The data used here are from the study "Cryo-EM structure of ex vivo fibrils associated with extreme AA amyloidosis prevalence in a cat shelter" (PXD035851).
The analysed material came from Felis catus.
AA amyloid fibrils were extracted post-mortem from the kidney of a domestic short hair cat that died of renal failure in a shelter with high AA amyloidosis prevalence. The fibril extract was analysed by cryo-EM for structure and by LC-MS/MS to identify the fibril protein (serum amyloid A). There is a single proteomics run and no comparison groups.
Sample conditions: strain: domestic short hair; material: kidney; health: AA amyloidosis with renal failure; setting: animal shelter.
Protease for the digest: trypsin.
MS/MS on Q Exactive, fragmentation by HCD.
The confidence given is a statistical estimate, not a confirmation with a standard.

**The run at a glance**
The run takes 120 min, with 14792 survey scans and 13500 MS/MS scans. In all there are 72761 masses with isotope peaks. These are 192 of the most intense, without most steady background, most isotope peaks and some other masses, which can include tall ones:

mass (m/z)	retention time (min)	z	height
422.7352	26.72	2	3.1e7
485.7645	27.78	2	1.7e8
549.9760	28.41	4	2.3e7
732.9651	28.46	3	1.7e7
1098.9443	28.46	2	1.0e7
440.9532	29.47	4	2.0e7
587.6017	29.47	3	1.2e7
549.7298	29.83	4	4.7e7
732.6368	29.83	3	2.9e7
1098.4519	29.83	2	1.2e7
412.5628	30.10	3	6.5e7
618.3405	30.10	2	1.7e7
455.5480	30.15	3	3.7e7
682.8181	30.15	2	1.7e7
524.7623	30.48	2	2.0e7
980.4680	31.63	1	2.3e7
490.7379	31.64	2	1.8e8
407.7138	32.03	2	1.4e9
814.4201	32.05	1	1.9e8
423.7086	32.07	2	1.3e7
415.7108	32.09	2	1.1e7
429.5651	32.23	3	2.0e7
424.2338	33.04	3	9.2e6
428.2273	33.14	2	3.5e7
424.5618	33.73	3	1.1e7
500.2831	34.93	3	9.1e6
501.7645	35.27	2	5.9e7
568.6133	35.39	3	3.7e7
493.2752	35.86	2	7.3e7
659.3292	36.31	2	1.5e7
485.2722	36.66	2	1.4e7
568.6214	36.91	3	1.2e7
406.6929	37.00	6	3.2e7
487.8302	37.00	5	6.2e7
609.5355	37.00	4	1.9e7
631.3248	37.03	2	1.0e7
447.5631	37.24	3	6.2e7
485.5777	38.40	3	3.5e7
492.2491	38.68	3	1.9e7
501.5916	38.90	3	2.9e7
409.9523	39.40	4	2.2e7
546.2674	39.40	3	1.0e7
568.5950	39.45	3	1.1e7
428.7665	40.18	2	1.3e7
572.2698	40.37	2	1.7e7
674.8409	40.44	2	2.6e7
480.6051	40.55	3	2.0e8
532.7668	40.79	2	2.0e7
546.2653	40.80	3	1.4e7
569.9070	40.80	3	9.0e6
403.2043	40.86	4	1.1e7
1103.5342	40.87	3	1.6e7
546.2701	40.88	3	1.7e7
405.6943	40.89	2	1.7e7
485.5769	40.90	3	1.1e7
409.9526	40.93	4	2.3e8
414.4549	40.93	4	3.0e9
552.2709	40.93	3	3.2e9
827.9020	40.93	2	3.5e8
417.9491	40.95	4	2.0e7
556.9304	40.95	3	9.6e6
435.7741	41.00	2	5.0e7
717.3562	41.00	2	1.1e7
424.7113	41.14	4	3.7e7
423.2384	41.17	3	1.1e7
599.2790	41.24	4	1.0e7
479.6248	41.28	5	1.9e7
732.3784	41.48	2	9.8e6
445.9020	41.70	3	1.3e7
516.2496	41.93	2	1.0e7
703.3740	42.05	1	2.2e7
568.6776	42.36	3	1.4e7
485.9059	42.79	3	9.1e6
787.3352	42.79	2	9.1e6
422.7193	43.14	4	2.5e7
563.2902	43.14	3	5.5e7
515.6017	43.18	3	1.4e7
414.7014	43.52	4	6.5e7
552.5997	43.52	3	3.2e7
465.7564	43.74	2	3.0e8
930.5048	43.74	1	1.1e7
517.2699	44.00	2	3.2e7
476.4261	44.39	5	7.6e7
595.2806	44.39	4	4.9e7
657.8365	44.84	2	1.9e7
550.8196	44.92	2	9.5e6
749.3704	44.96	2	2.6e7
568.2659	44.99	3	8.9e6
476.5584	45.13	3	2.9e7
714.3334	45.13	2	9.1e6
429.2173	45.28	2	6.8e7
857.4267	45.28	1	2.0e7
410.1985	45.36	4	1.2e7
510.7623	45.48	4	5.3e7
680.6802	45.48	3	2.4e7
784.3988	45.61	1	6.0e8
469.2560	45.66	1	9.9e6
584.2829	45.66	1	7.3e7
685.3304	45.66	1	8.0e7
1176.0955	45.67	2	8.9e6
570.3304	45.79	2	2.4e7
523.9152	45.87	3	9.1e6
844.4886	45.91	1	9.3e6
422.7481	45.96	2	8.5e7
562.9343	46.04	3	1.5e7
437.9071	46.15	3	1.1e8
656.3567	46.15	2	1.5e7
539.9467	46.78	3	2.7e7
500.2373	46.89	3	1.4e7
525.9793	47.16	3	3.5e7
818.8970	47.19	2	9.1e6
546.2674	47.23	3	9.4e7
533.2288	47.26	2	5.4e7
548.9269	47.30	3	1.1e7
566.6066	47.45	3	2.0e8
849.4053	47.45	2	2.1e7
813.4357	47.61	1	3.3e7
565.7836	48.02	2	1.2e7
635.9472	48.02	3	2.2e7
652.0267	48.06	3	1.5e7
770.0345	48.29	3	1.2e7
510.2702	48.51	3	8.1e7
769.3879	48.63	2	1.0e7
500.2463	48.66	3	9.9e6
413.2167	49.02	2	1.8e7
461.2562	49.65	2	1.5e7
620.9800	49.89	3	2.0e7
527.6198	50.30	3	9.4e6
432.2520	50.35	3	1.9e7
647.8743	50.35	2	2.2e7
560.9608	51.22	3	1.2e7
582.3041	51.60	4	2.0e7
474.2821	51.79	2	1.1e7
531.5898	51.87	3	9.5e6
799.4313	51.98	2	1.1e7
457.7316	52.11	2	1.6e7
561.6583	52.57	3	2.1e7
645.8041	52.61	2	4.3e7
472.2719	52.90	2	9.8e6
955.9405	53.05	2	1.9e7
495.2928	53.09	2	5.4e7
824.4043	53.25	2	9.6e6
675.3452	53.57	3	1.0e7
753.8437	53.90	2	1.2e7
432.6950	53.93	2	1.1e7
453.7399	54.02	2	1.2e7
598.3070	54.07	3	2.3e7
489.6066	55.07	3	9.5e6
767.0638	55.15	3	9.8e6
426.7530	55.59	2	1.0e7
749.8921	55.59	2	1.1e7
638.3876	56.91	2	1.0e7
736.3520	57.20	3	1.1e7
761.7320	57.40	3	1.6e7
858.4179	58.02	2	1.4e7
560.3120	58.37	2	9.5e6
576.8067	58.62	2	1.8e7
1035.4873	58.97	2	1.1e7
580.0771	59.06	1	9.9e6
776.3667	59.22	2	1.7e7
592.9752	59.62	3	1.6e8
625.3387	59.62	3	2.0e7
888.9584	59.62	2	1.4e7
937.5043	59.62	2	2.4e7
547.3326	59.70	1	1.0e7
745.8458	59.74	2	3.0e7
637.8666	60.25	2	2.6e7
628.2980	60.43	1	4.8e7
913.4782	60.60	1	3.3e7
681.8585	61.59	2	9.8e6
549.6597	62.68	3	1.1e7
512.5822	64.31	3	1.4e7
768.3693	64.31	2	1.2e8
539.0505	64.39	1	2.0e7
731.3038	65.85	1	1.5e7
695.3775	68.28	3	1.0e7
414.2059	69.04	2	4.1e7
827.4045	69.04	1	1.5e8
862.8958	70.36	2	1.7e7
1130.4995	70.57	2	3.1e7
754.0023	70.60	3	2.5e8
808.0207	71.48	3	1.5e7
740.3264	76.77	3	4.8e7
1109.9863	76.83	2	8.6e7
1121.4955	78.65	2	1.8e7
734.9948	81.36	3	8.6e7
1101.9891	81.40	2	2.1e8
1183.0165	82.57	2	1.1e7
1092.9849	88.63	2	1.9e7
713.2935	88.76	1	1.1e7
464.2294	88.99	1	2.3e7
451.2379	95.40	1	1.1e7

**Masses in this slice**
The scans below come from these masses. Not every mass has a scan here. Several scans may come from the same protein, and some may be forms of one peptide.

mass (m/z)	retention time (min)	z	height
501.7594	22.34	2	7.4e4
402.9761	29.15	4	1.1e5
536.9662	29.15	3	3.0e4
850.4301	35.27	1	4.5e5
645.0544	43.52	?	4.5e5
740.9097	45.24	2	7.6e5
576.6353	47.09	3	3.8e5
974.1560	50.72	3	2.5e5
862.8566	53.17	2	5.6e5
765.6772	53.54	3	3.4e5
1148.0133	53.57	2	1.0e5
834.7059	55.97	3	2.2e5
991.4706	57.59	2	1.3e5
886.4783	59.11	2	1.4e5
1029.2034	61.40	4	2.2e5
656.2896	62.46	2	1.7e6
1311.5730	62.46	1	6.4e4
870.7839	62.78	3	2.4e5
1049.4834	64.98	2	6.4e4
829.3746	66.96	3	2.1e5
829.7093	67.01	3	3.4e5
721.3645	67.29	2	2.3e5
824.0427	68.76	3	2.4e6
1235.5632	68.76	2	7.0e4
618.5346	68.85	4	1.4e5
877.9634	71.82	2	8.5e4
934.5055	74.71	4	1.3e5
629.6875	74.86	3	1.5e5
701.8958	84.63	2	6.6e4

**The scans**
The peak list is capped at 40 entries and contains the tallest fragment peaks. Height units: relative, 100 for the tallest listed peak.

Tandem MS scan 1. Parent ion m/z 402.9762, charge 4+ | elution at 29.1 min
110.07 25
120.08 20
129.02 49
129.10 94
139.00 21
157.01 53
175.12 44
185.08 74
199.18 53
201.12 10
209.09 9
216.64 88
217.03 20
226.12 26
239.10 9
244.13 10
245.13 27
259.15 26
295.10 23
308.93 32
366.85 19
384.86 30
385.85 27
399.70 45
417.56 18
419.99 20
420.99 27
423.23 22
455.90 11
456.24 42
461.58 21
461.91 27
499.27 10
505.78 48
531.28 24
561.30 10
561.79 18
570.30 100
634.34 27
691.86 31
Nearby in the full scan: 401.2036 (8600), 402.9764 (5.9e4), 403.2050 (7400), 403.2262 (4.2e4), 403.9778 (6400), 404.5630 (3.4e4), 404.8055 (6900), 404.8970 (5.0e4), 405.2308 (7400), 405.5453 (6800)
Ions assigned: 175.12 y1 | 216.64 y3^2+ | 399.70 y6^2+ | 456.24 y7^2+ | 505.78 y8^2+ | 570.30 y9^2+ | 634.34 y10^2+ | 423.23 y10^3+ | 691.86 y11^2+ | 461.58 y11^3+ | 499.27 y12^3+ | 561.30 y9-H2O^2+ | 561.79 y9-NH3^2+ | 199.18 a2 | 244.13 internal DK | 110.07 imm H | 461.91 y11^3+ iso1
Proposed peptide: LIDKEVINHDTRR - high

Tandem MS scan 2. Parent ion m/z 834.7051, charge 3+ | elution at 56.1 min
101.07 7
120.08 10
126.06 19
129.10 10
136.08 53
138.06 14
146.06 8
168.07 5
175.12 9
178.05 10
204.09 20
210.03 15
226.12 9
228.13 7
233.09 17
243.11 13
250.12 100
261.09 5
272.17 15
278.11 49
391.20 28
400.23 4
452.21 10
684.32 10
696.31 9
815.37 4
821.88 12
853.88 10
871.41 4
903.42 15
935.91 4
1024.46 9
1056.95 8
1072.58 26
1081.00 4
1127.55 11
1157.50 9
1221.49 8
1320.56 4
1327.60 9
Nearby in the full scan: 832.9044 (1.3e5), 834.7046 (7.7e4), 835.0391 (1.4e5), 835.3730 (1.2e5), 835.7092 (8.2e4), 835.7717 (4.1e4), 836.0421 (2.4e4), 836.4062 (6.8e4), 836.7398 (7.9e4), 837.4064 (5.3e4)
Ions assigned: 175.12 y1 | 272.17 y2 | 400.23 y3 | 684.32 y5 | 815.37 y6 | 1320.56 y10 | 696.31 y11^2+ | 853.88 y14^2+ | 278.11 b2 | 391.20 b3 | 1157.50 y9-CH4SO | 821.88 y14-CH4SO^2+ | 261.09 b2-NH3 | 250.12 a2 | 226.12 internal QP | 228.13 internal IN | 243.11 internal NQ | 101.07 imm Q | 136.08 imm Y
Proposed peptide: NYINQYSDIAVQM[+15.9949]MMHM[+15.9949]QPR - low or NYINQYSDIAVQMM[+15.9949]MHM[+15.9949]QPR - low

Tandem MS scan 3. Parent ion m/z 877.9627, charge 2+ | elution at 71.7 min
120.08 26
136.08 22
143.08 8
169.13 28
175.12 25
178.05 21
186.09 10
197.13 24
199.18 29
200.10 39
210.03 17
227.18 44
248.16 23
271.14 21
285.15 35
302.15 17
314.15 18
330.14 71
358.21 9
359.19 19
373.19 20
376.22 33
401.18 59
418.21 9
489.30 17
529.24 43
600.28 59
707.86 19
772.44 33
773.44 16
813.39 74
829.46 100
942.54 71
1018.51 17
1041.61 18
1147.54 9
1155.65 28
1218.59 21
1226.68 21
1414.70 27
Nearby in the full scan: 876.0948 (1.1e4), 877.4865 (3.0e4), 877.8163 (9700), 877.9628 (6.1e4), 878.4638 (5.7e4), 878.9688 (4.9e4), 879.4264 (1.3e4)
Ions assigned: 248.16 y2 | 376.22 y3 | 489.30 y4 | 772.44 y6 | 829.46 y7 | 942.54 y8 | 1041.61 y9 | 1155.65 y10 | 1226.68 y11 | 330.14 b3 | 401.18 b4 | 529.24 b5 | 600.28 b6 | 813.39 b8 | 358.21 y3-H2O | 359.19 y3-NH3 | 302.15 a3 | 373.19 a4 | 143.08 internal AA | 186.09 internal AN | 200.10 internal AQ | 271.14 internal AAQ | 285.15 internal ANV | 314.15 internal QAN | 418.21 internal FAAQ | 120.08 imm F
Proposed peptide: [-17.0265]-QFAAQANVIGPWIQTK - high

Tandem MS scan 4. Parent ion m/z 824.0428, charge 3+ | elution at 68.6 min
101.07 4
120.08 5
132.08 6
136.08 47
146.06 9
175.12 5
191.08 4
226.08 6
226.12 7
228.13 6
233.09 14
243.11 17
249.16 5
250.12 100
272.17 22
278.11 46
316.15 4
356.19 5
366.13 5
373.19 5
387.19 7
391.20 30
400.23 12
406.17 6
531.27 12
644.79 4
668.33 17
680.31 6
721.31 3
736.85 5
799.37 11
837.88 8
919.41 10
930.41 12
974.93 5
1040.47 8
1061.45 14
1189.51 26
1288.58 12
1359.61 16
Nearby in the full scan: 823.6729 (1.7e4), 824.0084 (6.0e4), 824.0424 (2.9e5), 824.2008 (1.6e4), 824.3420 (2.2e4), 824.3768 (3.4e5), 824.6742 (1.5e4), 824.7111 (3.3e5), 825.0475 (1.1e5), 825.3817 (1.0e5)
Ions assigned: 175.12 y1 | 272.17 y2 | 400.23 y3 | 531.27 y4 | 668.33 y5 | 799.37 y6 | 930.41 y7 | 1061.45 y8 | 1189.51 y9 | 1288.58 y10 | 644.79 y10^2+ | 1359.61 y11 | 680.31 y11^2+ | 736.85 y12^2+ | 837.88 y14^2+ | 919.41 y15^2+ | 1040.47 y17^2+ | 278.11 b2 | 391.20 b3 | 974.93 y16-NH3^2+ | 373.19 b3-H2O | 250.12 a2 | 226.12 internal QP | 228.13 internal IN | 243.11 internal NQ | 356.19 internal INQ | 366.13 internal YSD | 387.19 internal SDIA | 406.17 internal NQY | 101.07 imm Q | 136.08 imm Y
Proposed peptide: NYINQYSDIAVQMMMHMQPR - high

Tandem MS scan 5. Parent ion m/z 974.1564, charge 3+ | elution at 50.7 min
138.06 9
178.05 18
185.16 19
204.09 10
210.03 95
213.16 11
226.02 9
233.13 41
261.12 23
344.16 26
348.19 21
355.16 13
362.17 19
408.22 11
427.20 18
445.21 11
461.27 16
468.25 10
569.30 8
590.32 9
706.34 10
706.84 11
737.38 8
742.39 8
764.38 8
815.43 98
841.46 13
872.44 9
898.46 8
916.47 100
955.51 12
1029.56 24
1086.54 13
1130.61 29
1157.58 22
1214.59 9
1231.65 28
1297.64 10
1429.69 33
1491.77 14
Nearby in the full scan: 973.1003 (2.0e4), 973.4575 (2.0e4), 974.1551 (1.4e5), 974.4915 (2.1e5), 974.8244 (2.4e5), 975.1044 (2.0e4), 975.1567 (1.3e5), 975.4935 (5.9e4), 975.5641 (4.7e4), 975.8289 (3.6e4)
Ions assigned: 348.19 y3 | 461.27 y4 | 590.32 y5 | 815.43 y7 | 408.22 y7^2+ | 916.47 y8 | 1029.56 y9 | 1130.61 y10 | 1231.65 y11 | 1491.77 y13 | 213.16 b2 | 742.39 b6 | 841.46 b7 | 955.51 b8 | 1086.54 b9 | 1157.58 b10 | 1214.59 b11 | 1429.69 b13 | 898.46 y8-H2O | 737.38 y13-H2O^2+ | 1297.64 b12-H2O | 706.34 b13-H2O^2+ | 706.84 b13-NH3^2+ | 185.16 a2 | 233.13 internal PY-CO | 261.12 internal PY | 344.16 internal PYT-H2O | 355.16 internal PQE | 362.17 internal PYT | 468.25 internal PQEI
Proposed peptide: IVQTYHVNMAGTNPYTTITPQEINSK - high

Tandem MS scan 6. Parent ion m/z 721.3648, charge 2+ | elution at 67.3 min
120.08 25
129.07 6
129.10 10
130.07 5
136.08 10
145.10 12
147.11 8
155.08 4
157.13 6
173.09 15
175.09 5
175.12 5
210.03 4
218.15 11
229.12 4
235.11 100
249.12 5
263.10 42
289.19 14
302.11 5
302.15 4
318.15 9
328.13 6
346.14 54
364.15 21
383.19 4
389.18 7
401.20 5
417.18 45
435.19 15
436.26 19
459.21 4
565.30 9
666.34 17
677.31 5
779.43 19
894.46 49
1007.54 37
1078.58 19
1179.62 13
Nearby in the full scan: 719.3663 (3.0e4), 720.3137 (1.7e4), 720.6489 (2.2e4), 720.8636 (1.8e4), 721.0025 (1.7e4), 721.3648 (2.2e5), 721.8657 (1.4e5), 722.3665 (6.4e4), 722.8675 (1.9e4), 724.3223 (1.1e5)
Ions assigned: 147.11 y1 | 218.15 y2 | 289.19 y3 | 436.26 y4 | 565.30 y5 | 666.34 y6 | 779.43 y7 | 894.46 y8 | 1007.54 y9 | 1078.58 y10 | 1179.62 y11 | 263.10 b2 | 364.15 b3 | 435.19 b4 | 129.10 y1-H2O | 346.14 b3-H2O | 417.18 b4-H2O | 235.11 a2 | 145.10 internal TA-CO | 155.08 internal TA-H2O | 173.09 internal TA | 229.12 internal ID | 249.12 internal FT | 401.20 internal TAID | 459.21 internal DLTE | 120.08 imm F
Proposed peptide: DFTAIDLTEFAAK - high

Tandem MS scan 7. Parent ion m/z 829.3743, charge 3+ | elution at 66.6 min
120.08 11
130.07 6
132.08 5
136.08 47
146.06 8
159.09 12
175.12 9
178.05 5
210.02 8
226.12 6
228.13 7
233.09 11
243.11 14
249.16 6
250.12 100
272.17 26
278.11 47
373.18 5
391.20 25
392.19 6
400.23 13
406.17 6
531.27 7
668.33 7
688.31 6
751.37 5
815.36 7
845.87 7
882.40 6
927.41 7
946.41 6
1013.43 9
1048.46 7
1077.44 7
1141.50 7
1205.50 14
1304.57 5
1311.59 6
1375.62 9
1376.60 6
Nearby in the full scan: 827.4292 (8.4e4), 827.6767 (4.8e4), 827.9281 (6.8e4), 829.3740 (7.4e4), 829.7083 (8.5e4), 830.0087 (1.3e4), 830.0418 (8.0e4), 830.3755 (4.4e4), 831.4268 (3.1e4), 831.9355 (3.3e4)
Relative to scan 4, this peptide measures about 15.99 Da heavier. The peaks in common include that scan's b2, b3, y1, y2, y3, y4 and y5. Shifted by that mass: that scan's y6 to 815.36, y7 to 946.41, y8 to 1077.44, y9 to 1205.50, y10 to 1304.57.
Ions assigned: 175.12 y1 | 272.17 y2 | 400.23 y3 | 531.27 y4 | 668.33 y5 | 815.36 y6 | 946.41 y7 | 1077.44 y8 | 1205.50 y9 | 1304.57 y10 | 1375.62 y11 | 688.31 y11^2+ | 845.87 y14^2+ | 927.41 y15^2+ | 1048.46 y17^2+ | 278.11 b2 | 391.20 b3 | 751.37 y6-CH4SO | 882.40 y7-CH4SO | 1141.50 y9-CH4SO | 373.18 b3-H2O | 250.12 a2 | 226.12 internal QP | 228.13 internal IN | 243.11 internal NQ | 406.17 internal NQY | 136.08 imm Y
Proposed peptide: NYINQYSDIAVQMMM[+15.9949]HMQPR - fairly high

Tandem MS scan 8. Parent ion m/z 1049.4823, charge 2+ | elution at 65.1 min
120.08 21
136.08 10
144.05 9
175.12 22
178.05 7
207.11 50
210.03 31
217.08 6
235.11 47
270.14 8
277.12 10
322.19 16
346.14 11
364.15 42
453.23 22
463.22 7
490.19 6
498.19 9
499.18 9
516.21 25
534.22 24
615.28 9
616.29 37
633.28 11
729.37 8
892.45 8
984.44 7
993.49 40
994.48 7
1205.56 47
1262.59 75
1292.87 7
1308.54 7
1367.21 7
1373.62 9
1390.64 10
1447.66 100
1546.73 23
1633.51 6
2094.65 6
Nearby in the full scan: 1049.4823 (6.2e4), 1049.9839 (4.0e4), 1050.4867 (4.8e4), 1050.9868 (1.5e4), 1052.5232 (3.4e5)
Ions assigned: 175.12 y1 | 322.19 y2 | 453.23 y3 | 616.29 y4 | 729.37 y5 | 892.45 y6 | 993.49 y7 | 1205.56 y9 | 1262.59 y10 | 1390.64 y11 | 1447.66 y12 | 1546.73 y13 | 235.11 b2 | 364.15 b3 | 1373.62 y11-NH3 | 346.14 b3-H2O | 534.22 b5-H2O | 633.28 b6-H2O | 207.11 a2 | 217.08 internal ES | 277.12 internal FE | 120.08 imm F | 136.08 imm Y
Proposed peptide: SFESTVGQGPDTYIYMFR - high

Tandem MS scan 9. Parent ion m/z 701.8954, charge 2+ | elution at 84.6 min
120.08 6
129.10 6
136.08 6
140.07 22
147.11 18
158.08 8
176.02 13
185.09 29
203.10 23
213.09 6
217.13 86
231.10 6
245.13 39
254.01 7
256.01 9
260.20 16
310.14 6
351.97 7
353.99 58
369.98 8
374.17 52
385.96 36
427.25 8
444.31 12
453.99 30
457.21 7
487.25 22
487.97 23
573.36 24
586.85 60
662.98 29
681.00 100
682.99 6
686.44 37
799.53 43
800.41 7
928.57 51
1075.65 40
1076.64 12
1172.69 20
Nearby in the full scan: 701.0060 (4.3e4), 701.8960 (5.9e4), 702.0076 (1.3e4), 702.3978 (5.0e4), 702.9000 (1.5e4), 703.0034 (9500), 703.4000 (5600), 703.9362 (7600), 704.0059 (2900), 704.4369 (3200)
Ions assigned: 147.11 y1 | 260.20 y2 | 444.31 y4 | 573.36 y5 | 686.44 y6 | 799.53 y7 | 928.57 y8 | 1075.65 y9 | 1172.69 y10 | 586.85 y10^2+ | 231.10 b2 | 129.10 y1-H2O | 213.09 b2-H2O | 310.14 b3-H2O | 457.21 b4-H2O | 203.10 a2 | 374.17 internal PFE | 427.25 internal LIEA | 487.25 internal PFEL | 120.08 imm F
Proposed peptide: ETPFELIEALLK - high

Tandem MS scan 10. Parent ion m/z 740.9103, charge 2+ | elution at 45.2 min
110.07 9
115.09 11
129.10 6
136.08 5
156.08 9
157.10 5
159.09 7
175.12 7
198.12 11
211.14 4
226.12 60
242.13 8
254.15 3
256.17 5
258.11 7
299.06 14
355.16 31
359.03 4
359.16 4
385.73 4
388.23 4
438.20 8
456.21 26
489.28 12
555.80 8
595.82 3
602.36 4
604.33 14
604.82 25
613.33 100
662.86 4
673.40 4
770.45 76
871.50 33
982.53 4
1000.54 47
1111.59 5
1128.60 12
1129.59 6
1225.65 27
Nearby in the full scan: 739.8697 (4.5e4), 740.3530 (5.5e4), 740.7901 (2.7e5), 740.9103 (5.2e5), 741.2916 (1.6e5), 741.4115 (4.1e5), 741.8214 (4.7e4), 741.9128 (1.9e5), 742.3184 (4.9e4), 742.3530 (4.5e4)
Ions assigned: 175.12 y1 | 388.23 y3 | 489.28 y4 | 602.36 y5 | 673.40 y6 | 770.45 y7 | 385.73 y7^2+ | 871.50 y8 | 1000.54 y9 | 1128.60 y10 | 1225.65 y11 | 613.33 y11^2+ | 662.86 y12^2+ | 157.10 b2 | 256.17 b3 | 982.53 y9-H2O | 555.80 y10-H2O^2+ | 604.33 y11-H2O^2+ | 604.82 y11-NH3^2+ | 129.10 a2 | 198.12 internal PQ-CO | 226.12 internal PQ | 254.15 internal GVP | 258.11 internal QE | 355.16 internal PQE | 359.16 internal QET | 456.21 internal PQET
Proposed peptide: VGVPQETPALTVNR - high

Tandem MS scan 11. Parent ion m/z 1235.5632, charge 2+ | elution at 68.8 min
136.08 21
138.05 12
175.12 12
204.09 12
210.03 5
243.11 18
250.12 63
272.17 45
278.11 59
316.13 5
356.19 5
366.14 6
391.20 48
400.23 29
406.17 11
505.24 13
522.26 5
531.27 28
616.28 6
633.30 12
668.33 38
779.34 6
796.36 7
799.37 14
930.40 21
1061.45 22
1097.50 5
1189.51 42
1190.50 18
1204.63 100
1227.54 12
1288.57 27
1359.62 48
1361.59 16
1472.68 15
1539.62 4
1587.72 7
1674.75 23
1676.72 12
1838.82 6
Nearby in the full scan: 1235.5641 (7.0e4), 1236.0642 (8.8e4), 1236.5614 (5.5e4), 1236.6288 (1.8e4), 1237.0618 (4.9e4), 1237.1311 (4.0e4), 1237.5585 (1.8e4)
Same neutral mass as scan 4, at another charge and at about the same time. Shared peaks include that scan's y4, y5, y6, y7, y8, y9, y10 and y11.
Ions assigned: 175.12 y1 | 272.17 y2 | 400.23 y3 | 531.27 y4 | 668.33 y5 | 799.37 y6 | 930.40 y7 | 1061.45 y8 | 1189.51 y9 | 1288.57 y10 | 1359.62 y11 | 1472.68 y12 | 1587.72 y13 | 1674.75 y14 | 278.11 b2 | 391.20 b3 | 505.24 b4 | 633.30 b5 | 796.36 b6 | 616.28 b5-NH3 | 779.34 b6-NH3 | 250.12 a2 | 243.11 internal NQ | 356.19 internal INQ | 406.17 internal NQY | 136.08 imm Y
Proposed peptide: NYINQYSDIAVQMMMHMQPR - high

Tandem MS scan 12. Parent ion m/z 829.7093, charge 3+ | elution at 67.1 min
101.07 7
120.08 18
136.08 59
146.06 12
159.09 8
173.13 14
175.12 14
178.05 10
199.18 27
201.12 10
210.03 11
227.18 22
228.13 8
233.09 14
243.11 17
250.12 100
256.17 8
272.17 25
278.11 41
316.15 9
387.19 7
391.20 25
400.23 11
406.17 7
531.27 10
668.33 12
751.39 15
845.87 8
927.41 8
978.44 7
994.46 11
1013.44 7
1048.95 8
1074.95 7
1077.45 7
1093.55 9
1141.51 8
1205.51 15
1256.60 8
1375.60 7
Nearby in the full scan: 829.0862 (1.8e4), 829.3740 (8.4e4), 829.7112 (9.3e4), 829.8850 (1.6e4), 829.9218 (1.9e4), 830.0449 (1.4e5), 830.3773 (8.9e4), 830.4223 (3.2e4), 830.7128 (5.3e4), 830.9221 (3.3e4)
Ions assigned: 175.12 y1 | 272.17 y2 | 400.23 y3 | 531.27 y4 | 668.33 y5 | 1077.45 y8 | 1205.51 y9 | 1375.60 y11 | 845.87 y14^2+ | 927.41 y15^2+ | 278.11 b2 | 391.20 b3 | 1141.51 y9-CH4SO | 250.12 a2 | 228.13 internal IN | 243.11 internal NQ | 316.15 internal SDI | 387.19 internal SDIA | 406.17 internal NQY | 101.07 imm Q | 136.08 imm Y
Proposed peptide: NYINQYSDIAVQMM[+15.9949]MHMQPR with an M+1 precursor - very low or NYINQYSDIAVQMMM[+15.9949]HMQPR with an M+1 precursor - very low or NYINQYSDIAVQM[+15.9949]MMHMQPR with an M+1 precursor - very low

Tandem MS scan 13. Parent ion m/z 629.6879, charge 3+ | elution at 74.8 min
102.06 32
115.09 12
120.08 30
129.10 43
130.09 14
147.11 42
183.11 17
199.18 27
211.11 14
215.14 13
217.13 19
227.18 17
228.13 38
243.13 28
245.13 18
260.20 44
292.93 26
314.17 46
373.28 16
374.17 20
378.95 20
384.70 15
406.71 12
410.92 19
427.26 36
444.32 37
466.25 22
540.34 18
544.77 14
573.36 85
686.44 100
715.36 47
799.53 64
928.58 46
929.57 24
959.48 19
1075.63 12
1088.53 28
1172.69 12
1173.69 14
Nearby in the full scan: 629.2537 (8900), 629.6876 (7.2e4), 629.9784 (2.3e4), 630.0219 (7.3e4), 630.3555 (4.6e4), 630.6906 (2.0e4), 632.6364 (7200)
Compared with scan 9, this peptide measures about 484.27 Da heavier. The peaks in common include scan 9's y2, y4, y5, y6, y7, y8, y9 and y10. Moved by the same mass: that scan's b2 to 715.36 (b6 here).
Ions assigned: 147.11 y1 | 260.20 y2 | 373.28 y3 | 444.32 y4 | 573.36 y5 | 686.44 y6 | 799.53 y7 | 928.58 y8 | 1075.63 y9 | 1172.69 y10 | 228.13 b2 | 715.36 b6 | 406.71 b7^2+ | 959.48 b8 | 1088.53 b9 | 544.77 b9^2+ | 129.10 y1-H2O | 130.09 y1-NH3 | 211.11 b2-NH3 | 199.18 internal LI-CO | 215.14 internal EL-CO | 217.13 internal PF-CO | 227.18 internal LI | 243.13 internal EL | 245.13 internal PF | 314.17 internal IEA | 374.17 internal PFE | 427.26 internal LIEA | 102.06 imm E | 120.08 imm F | 1173.69 y10 iso1
Proposed peptide: LNEKETPFELIEALLK - high

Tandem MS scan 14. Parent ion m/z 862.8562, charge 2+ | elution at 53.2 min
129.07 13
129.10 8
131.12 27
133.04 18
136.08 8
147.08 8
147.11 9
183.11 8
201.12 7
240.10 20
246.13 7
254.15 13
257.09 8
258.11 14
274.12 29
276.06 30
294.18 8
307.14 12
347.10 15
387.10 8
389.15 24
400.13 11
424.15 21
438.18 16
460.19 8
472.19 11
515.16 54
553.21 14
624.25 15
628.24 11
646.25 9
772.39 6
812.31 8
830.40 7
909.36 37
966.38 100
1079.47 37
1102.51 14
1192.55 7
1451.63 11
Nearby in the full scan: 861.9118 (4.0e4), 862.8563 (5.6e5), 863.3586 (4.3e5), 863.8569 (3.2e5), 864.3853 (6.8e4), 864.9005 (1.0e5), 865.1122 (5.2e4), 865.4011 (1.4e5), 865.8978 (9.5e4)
Ions assigned: 147.11 y1 | 307.14 y2 | 438.18 y3 | 553.21 y4 | 624.25 y5 | 812.31 y7 | 909.36 y8 | 966.38 y9 | 1079.47 y10 | 1192.55 y11 | 258.11 b2 | 646.25 b5 | 129.10 y1-H2O | 240.10 b2-H2O | 400.13 b3-H2O | 515.16 b4-H2O | 628.24 b5-H2O | 276.06 internal C[+57.0215]D | 389.15 internal C[+57.0215]DL | 472.19 internal PGMAD | 133.04 imm C(cam)
Proposed peptide: EQC[+57.0215]DLLGPGMADMC[+57.0215]K - high
Probable second peptide in the scan: LC[+57.0215]ADYSENTFTEFK (2+, m/z 862.88): 274.12 b2 | 294.18 y2 | 460.19 b4 | 772.39 y6 | 1102.51 y9 | 1451.63 y12

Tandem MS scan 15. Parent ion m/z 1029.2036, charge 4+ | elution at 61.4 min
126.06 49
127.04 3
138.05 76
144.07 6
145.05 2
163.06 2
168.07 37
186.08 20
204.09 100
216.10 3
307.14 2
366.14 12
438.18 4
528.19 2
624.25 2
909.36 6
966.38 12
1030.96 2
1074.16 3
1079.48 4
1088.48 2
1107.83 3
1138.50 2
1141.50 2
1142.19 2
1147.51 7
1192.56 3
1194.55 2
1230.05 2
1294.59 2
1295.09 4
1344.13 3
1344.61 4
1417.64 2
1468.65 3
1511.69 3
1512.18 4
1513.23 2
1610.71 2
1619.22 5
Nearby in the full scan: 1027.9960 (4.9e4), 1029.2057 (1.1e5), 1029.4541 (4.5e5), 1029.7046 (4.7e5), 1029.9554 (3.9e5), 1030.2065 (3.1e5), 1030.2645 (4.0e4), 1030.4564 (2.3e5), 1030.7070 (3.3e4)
Ions assigned: 307.14 y2 | 438.18 y3 | 624.25 y5 | 909.36 y8 | 966.38 y9 | 1079.48 y10 | 1192.56 y11 | 1030.96 y18^2+ | 1088.48 y19^2+ | 1194.55 y21^2+ | 1230.05 y22^2+ | 1294.59 y23^2+ | 1344.13 y24^2+ | 1417.64 y25^2+ | 1511.69 y27^2+ | 216.10 b2 | 138.05 HexNAc fragment oxonium | 144.07 HexNAc fragment oxonium | 168.07 HexNAc-2H2O oxonium | 186.08 HexNAc-H2O oxonium | 204.09 HexNAc oxonium | 366.14 HexHexNAc oxonium | 528.19 Hex2HexNAc oxonium | 1147.51 Y1^3+ | 1619.22 Y0^2+ | 1295.09 y23^2+ iso1
Proposed peptide: TNSTFVEALVDHAKEQC[+57.0215]DLLGPGMADMC[+57.0215]K carrying about 876 Da of N-glycan of unsettled composition - fairly high

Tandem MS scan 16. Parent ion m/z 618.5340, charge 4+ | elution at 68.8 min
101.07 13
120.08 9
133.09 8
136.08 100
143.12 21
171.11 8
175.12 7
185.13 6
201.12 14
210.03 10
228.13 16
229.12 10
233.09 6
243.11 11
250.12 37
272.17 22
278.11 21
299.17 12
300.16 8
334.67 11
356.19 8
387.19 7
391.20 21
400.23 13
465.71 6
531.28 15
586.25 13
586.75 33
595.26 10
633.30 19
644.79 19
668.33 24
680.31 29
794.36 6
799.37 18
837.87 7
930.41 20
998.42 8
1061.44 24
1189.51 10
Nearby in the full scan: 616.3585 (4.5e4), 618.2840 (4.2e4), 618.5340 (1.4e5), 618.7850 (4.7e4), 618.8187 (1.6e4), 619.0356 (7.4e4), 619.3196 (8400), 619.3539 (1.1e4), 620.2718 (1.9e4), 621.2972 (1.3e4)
Ions assigned: 175.12 y1 | 272.17 y2 | 400.23 y3 | 668.33 y5 | 334.67 y5^2+ | 799.37 y6 | 930.41 y7 | 465.71 y7^2+ | 1061.44 y8 | 1189.51 y9 | 595.26 y9^2+ | 644.79 y10^2+ | 680.31 y11^2+ | 794.36 y13^2+ | 837.87 y14^2+ | 278.11 b2 | 391.20 b3 | 633.30 b5 | 998.42 b8 | 586.75 y9-NH3^2+ | 250.12 a2 | 143.12 internal AV-CO | 171.11 internal AV | 185.13 internal IA | 201.12 internal DI-CO | 228.13 internal IN | 229.12 internal DI | 243.11 internal NQ | 299.17 internal AVQ | 300.16 internal DIA | 356.19 internal INQ | 387.19 internal SDIA | 101.07 imm Q | 136.08 imm Y
Proposed peptide: NYINQYSDIAVQMMMHMQPR with an M+1 precursor - high

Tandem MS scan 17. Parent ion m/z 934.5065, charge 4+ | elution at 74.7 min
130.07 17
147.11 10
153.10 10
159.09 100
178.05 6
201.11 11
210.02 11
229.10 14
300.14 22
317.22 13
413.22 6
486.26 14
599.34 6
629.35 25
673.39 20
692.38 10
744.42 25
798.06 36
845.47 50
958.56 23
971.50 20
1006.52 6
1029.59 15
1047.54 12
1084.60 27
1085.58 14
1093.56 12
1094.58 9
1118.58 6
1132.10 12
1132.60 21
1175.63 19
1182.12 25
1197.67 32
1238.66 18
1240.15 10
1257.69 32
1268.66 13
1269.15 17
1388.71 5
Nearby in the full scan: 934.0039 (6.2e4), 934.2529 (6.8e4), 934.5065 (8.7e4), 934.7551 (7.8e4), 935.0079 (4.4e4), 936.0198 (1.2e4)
Ions assigned: 147.11 y1 | 317.22 y3 | 673.39 y6 | 744.42 y7 | 845.47 y8 | 958.56 y9 | 1029.59 y10 | 1257.69 y12 | 629.35 y12^2+ | 1132.10 y21^2+ | 1175.63 y22^2+ | 1268.66 y23^2+ | 486.26 b5 | 971.50 b9 | 1084.60 b10 | 1197.67 b11 | 599.34 b11^2+ | 692.38 b12^2+ | 1182.12 b21^2+ | 1238.66 b22^2+ | 1094.58 y20-H2O^2+ | 153.10 b2-H2O | 201.11 internal PM-CO | 229.10 internal PM | 300.14 internal PMA | 413.22 internal LPMA | 159.09 imm W | 1132.60 y21^2+ iso1
Proposed peptide: LGSDLKLEDILWSGLTDQHIQLPMAITAENLAVK with an M+2 precursor - fairly high

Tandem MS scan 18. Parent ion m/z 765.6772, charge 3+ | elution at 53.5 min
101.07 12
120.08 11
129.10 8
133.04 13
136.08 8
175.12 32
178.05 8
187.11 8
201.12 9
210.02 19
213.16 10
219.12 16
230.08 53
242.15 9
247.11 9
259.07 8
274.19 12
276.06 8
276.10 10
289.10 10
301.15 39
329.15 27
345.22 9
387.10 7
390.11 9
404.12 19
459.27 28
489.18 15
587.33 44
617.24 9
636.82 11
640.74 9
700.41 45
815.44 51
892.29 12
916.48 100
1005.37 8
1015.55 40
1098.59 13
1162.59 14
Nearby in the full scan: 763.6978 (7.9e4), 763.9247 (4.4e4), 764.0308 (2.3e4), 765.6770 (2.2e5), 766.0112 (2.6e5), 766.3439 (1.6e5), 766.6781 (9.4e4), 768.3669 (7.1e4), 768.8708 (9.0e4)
Ions assigned: 175.12 y1 | 274.19 y2 | 345.22 y3 | 459.27 y4 | 587.33 y5 | 700.41 y6 | 815.44 y7 | 916.48 y8 | 1015.55 y9 | 1162.59 y10 | 230.08 b3 | 329.15 b4 | 489.18 b5 | 617.24 b6 | 892.29 b8 | 1005.37 b9 | 1098.59 y10-CH4SO | 636.82 y11-H2O^2+ | 301.15 a4 | 201.12 internal VT | 219.12 internal M[+15.9949]V-CO | 242.15 internal IQ | 247.11 internal M[+15.9949]V | 276.06 internal DC[+57.0215] | 276.10 internal QM[+15.9949] | 289.10 internal C[+57.0215]Q | 404.12 internal C[+57.0215]QD | 101.07 imm Q | 133.04 imm C(cam)
Proposed peptide: GGDVC[+57.0215]QDC[+57.0215]IQM[+15.9949]VTDIQNAVR - high

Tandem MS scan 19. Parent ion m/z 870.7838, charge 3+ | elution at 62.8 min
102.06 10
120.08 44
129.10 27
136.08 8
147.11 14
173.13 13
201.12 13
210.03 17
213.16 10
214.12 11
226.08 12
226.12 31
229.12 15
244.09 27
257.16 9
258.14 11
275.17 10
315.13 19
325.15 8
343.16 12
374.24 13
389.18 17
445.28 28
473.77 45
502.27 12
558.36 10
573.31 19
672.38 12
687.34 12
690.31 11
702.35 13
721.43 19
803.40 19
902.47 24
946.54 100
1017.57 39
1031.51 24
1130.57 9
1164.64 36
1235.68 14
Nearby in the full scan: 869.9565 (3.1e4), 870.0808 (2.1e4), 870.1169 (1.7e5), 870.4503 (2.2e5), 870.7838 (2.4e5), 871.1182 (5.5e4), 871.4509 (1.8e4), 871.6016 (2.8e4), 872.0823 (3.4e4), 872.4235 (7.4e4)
Ions assigned: 147.11 y1 | 275.17 y2 | 374.24 y3 | 445.28 y4 | 558.36 y5 | 721.43 y6 | 946.54 y8 | 473.77 y8^2+ | 1017.57 y9 | 1164.64 y10 | 1235.68 y11 | 201.12 b2 | 690.31 b6 | 803.40 b7 | 902.47 b8 | 1031.51 b9 | 1130.57 b10 | 687.34 b12^2+ | 129.10 y1-H2O | 257.16 y2-H2O | 258.14 y2-NH3 | 173.13 a2 | 213.16 internal LV | 214.12 internal VN | 226.08 internal NE-H2O | 226.12 internal PQ | 229.12 internal DL | 244.09 internal NE | 315.13 internal NEA | 325.15 internal EVN-H2O | 343.16 internal EVN | 389.18 internal PQY | 502.27 internal PQYL | 573.31 internal PQYLA | 102.06 imm E | 120.08 imm F | 136.08 imm Y
Proposed peptide: SLKDMDLVEVNEAFAPQYLAVQK with an M+2 precursor - high

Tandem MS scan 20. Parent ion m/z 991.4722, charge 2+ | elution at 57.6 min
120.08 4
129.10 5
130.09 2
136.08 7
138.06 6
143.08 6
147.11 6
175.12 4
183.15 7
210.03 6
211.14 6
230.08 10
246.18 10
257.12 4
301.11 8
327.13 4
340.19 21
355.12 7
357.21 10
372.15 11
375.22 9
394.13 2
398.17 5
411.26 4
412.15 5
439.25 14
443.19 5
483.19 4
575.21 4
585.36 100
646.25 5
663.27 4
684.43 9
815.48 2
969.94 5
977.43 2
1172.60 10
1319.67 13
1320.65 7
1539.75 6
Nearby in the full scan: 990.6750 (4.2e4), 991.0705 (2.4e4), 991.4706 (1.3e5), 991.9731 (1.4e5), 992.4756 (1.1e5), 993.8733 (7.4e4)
Ions assigned: 147.11 y1 | 246.18 y2 | 375.22 y3 | 585.36 y5 | 684.43 y6 | 815.48 y7 | 1172.60 y10 | 1319.67 y11 | 1539.75 y13 | 143.08 b2 | 257.12 b3 | 372.15 b4 | 443.19 b5 | 663.27 b7 | 129.10 y1-H2O | 130.09 y1-NH3 | 357.21 y3-H2O | 355.12 b4-NH3 | 483.19 b6-NH3 | 646.25 b7-NH3 | 183.15 internal PI-CO | 211.14 internal PI | 230.08 internal ND | 301.11 internal AND | 340.19 internal PIE | 439.25 internal VPIE | 120.08 imm F | 136.08 imm Y
Proposed peptide: AANDAGYFNNEMVPIEVK - high

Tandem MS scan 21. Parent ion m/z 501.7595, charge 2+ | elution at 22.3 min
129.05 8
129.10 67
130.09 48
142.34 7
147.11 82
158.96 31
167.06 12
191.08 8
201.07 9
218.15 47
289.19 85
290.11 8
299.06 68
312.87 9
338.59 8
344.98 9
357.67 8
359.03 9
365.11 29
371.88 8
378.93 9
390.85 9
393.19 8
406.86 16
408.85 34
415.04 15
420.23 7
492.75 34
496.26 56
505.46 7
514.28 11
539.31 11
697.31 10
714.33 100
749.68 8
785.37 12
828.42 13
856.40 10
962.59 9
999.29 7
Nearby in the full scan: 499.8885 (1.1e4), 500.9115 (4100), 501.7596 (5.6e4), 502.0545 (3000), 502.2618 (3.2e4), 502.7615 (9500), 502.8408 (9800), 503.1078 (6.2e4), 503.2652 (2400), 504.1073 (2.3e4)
Ions assigned: 147.11 y1 | 218.15 y2 | 289.19 y3 | 714.33 b6 | 785.37 b7 | 856.40 b8 | 129.10 y1-H2O | 130.09 y1-NH3 | 697.31 b6-NH3 | 492.75 precursor-H2O^2+
Proposed peptide: QLEDDIAAK - fairly high

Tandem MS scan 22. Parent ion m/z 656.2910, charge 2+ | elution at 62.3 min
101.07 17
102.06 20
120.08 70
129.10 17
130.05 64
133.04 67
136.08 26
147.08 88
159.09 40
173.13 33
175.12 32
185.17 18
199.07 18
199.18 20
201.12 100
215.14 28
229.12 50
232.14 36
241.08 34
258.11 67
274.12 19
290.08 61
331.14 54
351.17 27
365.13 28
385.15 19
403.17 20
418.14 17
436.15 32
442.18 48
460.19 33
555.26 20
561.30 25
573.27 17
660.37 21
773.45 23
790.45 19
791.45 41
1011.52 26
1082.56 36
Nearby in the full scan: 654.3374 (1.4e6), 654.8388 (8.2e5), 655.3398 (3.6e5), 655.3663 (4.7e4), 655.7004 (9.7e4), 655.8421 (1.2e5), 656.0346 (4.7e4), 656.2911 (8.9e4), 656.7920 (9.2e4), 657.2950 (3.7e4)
Ions assigned: 147.08 y1 | 436.15 y3 | 403.17 b3 | 460.19 b4 | 573.27 b5 | 130.05 y1-NH3 | 258.11 y2-H2O | 418.14 y3-H2O | 385.15 b3-H2O | 442.18 b4-H2O | 555.26 b5-H2O | 102.06 a1 | 215.14 a2 | 331.14 internal IC[+57.0215]G | 365.13 internal GFC[+57.0215] | 101.07 imm Q | 120.08 imm F | 133.04 imm C(cam)
Proposed peptide: EIC[+57.0215]GLVGFC[+57.0215]EQ - high

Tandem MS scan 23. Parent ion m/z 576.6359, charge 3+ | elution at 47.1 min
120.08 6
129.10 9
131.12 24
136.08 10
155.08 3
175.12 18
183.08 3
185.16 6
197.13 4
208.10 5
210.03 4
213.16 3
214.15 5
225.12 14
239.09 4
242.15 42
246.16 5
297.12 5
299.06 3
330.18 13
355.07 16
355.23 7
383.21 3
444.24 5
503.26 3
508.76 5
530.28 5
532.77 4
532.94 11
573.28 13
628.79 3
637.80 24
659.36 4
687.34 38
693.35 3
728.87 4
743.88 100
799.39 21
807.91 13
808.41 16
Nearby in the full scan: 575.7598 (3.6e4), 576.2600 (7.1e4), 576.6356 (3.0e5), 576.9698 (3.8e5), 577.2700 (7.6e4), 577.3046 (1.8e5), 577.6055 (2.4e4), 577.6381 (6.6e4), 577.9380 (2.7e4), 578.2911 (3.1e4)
Ions assigned: 175.12 y1 | 503.26 y4 | 659.36 y5 | 330.18 y5^2+ | 444.24 y7^2+ | 508.76 y8^2+ | 573.28 y9^2+ | 637.80 y10^2+ | 687.34 y11^2+ | 743.88 y12^2+ | 807.91 y13^2+ | 242.15 b2 | 355.23 b3 | 628.79 y10-H2O^2+ | 799.39 y13-NH3^2+ | 225.12 b2-NH3 | 214.15 a2 | 185.16 internal LV-CO | 213.16 internal LV | 808.41 y13^2+ iso1
Proposed peptide: IQLVEEELDRAQER - high

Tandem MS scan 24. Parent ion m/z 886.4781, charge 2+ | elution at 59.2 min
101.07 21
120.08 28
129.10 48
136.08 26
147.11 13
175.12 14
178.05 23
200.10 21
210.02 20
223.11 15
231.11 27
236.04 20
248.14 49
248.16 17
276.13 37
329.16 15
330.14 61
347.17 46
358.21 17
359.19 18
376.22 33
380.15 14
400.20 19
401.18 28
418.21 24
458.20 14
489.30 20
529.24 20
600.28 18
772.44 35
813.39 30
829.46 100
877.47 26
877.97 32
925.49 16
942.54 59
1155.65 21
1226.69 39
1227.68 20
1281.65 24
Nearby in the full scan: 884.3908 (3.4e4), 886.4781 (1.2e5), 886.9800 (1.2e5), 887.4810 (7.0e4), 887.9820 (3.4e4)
Against scan 3, this peptide measures about 17.03 Da heavier. Recurring here: scan 3's y2, y3, y4, y6, y7, y8, y10 and y11. Shifted by that mass: scan 3's b3 to 347.17, b4 to 418.21.
Ions assigned: 147.11 y1 | 248.16 y2 | 376.22 y3 | 489.30 y4 | 772.44 y6 | 829.46 y7 | 942.54 y8 | 1155.65 y10 | 1226.69 y11 | 276.13 b2 | 347.17 b3 | 418.21 b4 | 129.10 y1-H2O | 358.21 y3-H2O | 359.19 y3-NH3 | 329.16 b3-H2O | 330.14 b3-NH3 | 400.20 b4-H2O | 401.18 b4-NH3 | 529.24 b5-NH3 | 600.28 b6-NH3 | 813.39 b8-NH3 | 925.49 b9-H2O | 101.07 a1 | 248.14 a2 | 877.47 precursor-H2O^2+ | 877.97 precursor-NH3^2+ | 200.10 internal AQ | 120.08 imm F
Proposed peptide: QFAAQANVIGPWIQTK - high

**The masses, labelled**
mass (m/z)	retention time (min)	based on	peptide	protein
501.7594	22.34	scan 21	QLEDDIAAK	TPM1
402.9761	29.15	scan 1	LIDKEVINHDTRR	CYB5R3
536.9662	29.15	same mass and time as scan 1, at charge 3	LIDKEVINHDTRR	CYB5R3
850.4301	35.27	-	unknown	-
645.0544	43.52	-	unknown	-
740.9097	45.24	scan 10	VGVPQETPALTVNR	ACAA2
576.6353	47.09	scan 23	IQLVEEELDRAQER	TPM1
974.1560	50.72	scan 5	IVQTYHVNMAGTNPYTTITPQEINSK	ACTN1
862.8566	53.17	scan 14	EQC[+57.0215]DLLGPGMADMC[+57.0215]K	PSAP
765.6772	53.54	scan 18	GGDVC[+57.0215]QDC[+57.0215]IQM[+15.9949]VTDIQNAVR	PSAP
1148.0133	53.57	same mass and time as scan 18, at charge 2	GGDVC[+57.0215]QDC[+57.0215]IQM[+15.9949]VTDIQNAVR	PSAP
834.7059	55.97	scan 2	NYINQYSDIAVQM[+15.9949]MMHM[+15.9949]QPR (site uncertain)	PSAP
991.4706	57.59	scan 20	AANDAGYFNNEMVPIEVK	ACAA2
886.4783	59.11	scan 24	QFAAQANVIGPWIQTK	ACTN1
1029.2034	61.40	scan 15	TNSTFVEALVDHAKEQC[+57.0215]DLLGPGMADMC[+57.0215]K carrying about 876 Da of N-glycan of unsettled composition	PSAP
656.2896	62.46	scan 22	EIC[+57.0215]GLVGFC[+57.0215]EQ	PSAP
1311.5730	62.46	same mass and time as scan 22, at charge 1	EIC[+57.0215]GLVGFC[+57.0215]EQ	PSAP
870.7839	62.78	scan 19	SLKDMDLVEVNEAFAPQYLAVQK with an M+2 precursor	ACAA2
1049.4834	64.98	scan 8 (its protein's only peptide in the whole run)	SFESTVGQGPDTYIYMFR	M6PR (rests on one peptide)
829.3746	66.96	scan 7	NYINQYSDIAVQMMM[+15.9949]HMQPR	PSAP
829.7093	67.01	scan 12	NYINQYSDIAVQMM[+15.9949]MHMQPR with an M+1 precursor (site uncertain)	PSAP
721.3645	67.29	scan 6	DFTAIDLTEFAAK	ACAA2
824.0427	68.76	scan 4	NYINQYSDIAVQMMMHMQPR	PSAP
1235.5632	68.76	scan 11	NYINQYSDIAVQMMMHMQPR	PSAP
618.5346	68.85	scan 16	NYINQYSDIAVQMMMHMQPR with an M+1 precursor	PSAP
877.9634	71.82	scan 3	[-17.0265]-QFAAQANVIGPWIQTK	ACTN1
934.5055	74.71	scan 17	LGSDLKLEDILWSGLTDQHIQLPMAITAENLAVK with an M+2 precursor	ACAA2
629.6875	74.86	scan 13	LNEKETPFELIEALLK	DHX9
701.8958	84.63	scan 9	ETPFELIEALLK	DHX9

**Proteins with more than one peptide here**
- Scans 2, 4, 7, 11, 12, 14, 15, 16, 18 and 22: 5 peptides of Prosaposin (PSAP, A0ABI7YHN0). These scans cover residues 241-320 of its 571 residues.
- Scans 3, 5 and 24: 2 peptides of Actinin alpha 1 (ACTN1, A0ABI8ADT8). These scans cover residues 587-612 and 643-658 of its 923 residues.
- Scans 6, 10, 17, 19 and 20: 5 peptides of Acetyl-CoA acyltransferase 2 (ACAA2, A0ABI7Y556). These scans cover residues 26-38, 77-90, 138-171, 192-209 and 310-332 of its 397 residues.
- Scans 9 and 13: 2 peptides of RNA helicase (DHX9, A0ABI7WE28). These scans cover residues 628-643 of its 1336 residues.
- Scans 21 and 23: 2 peptides of Tropomyosin 1 (TPM1, A0ABI7YWB5). These scans cover residues 38-46 and 134-147 of its 336 residues.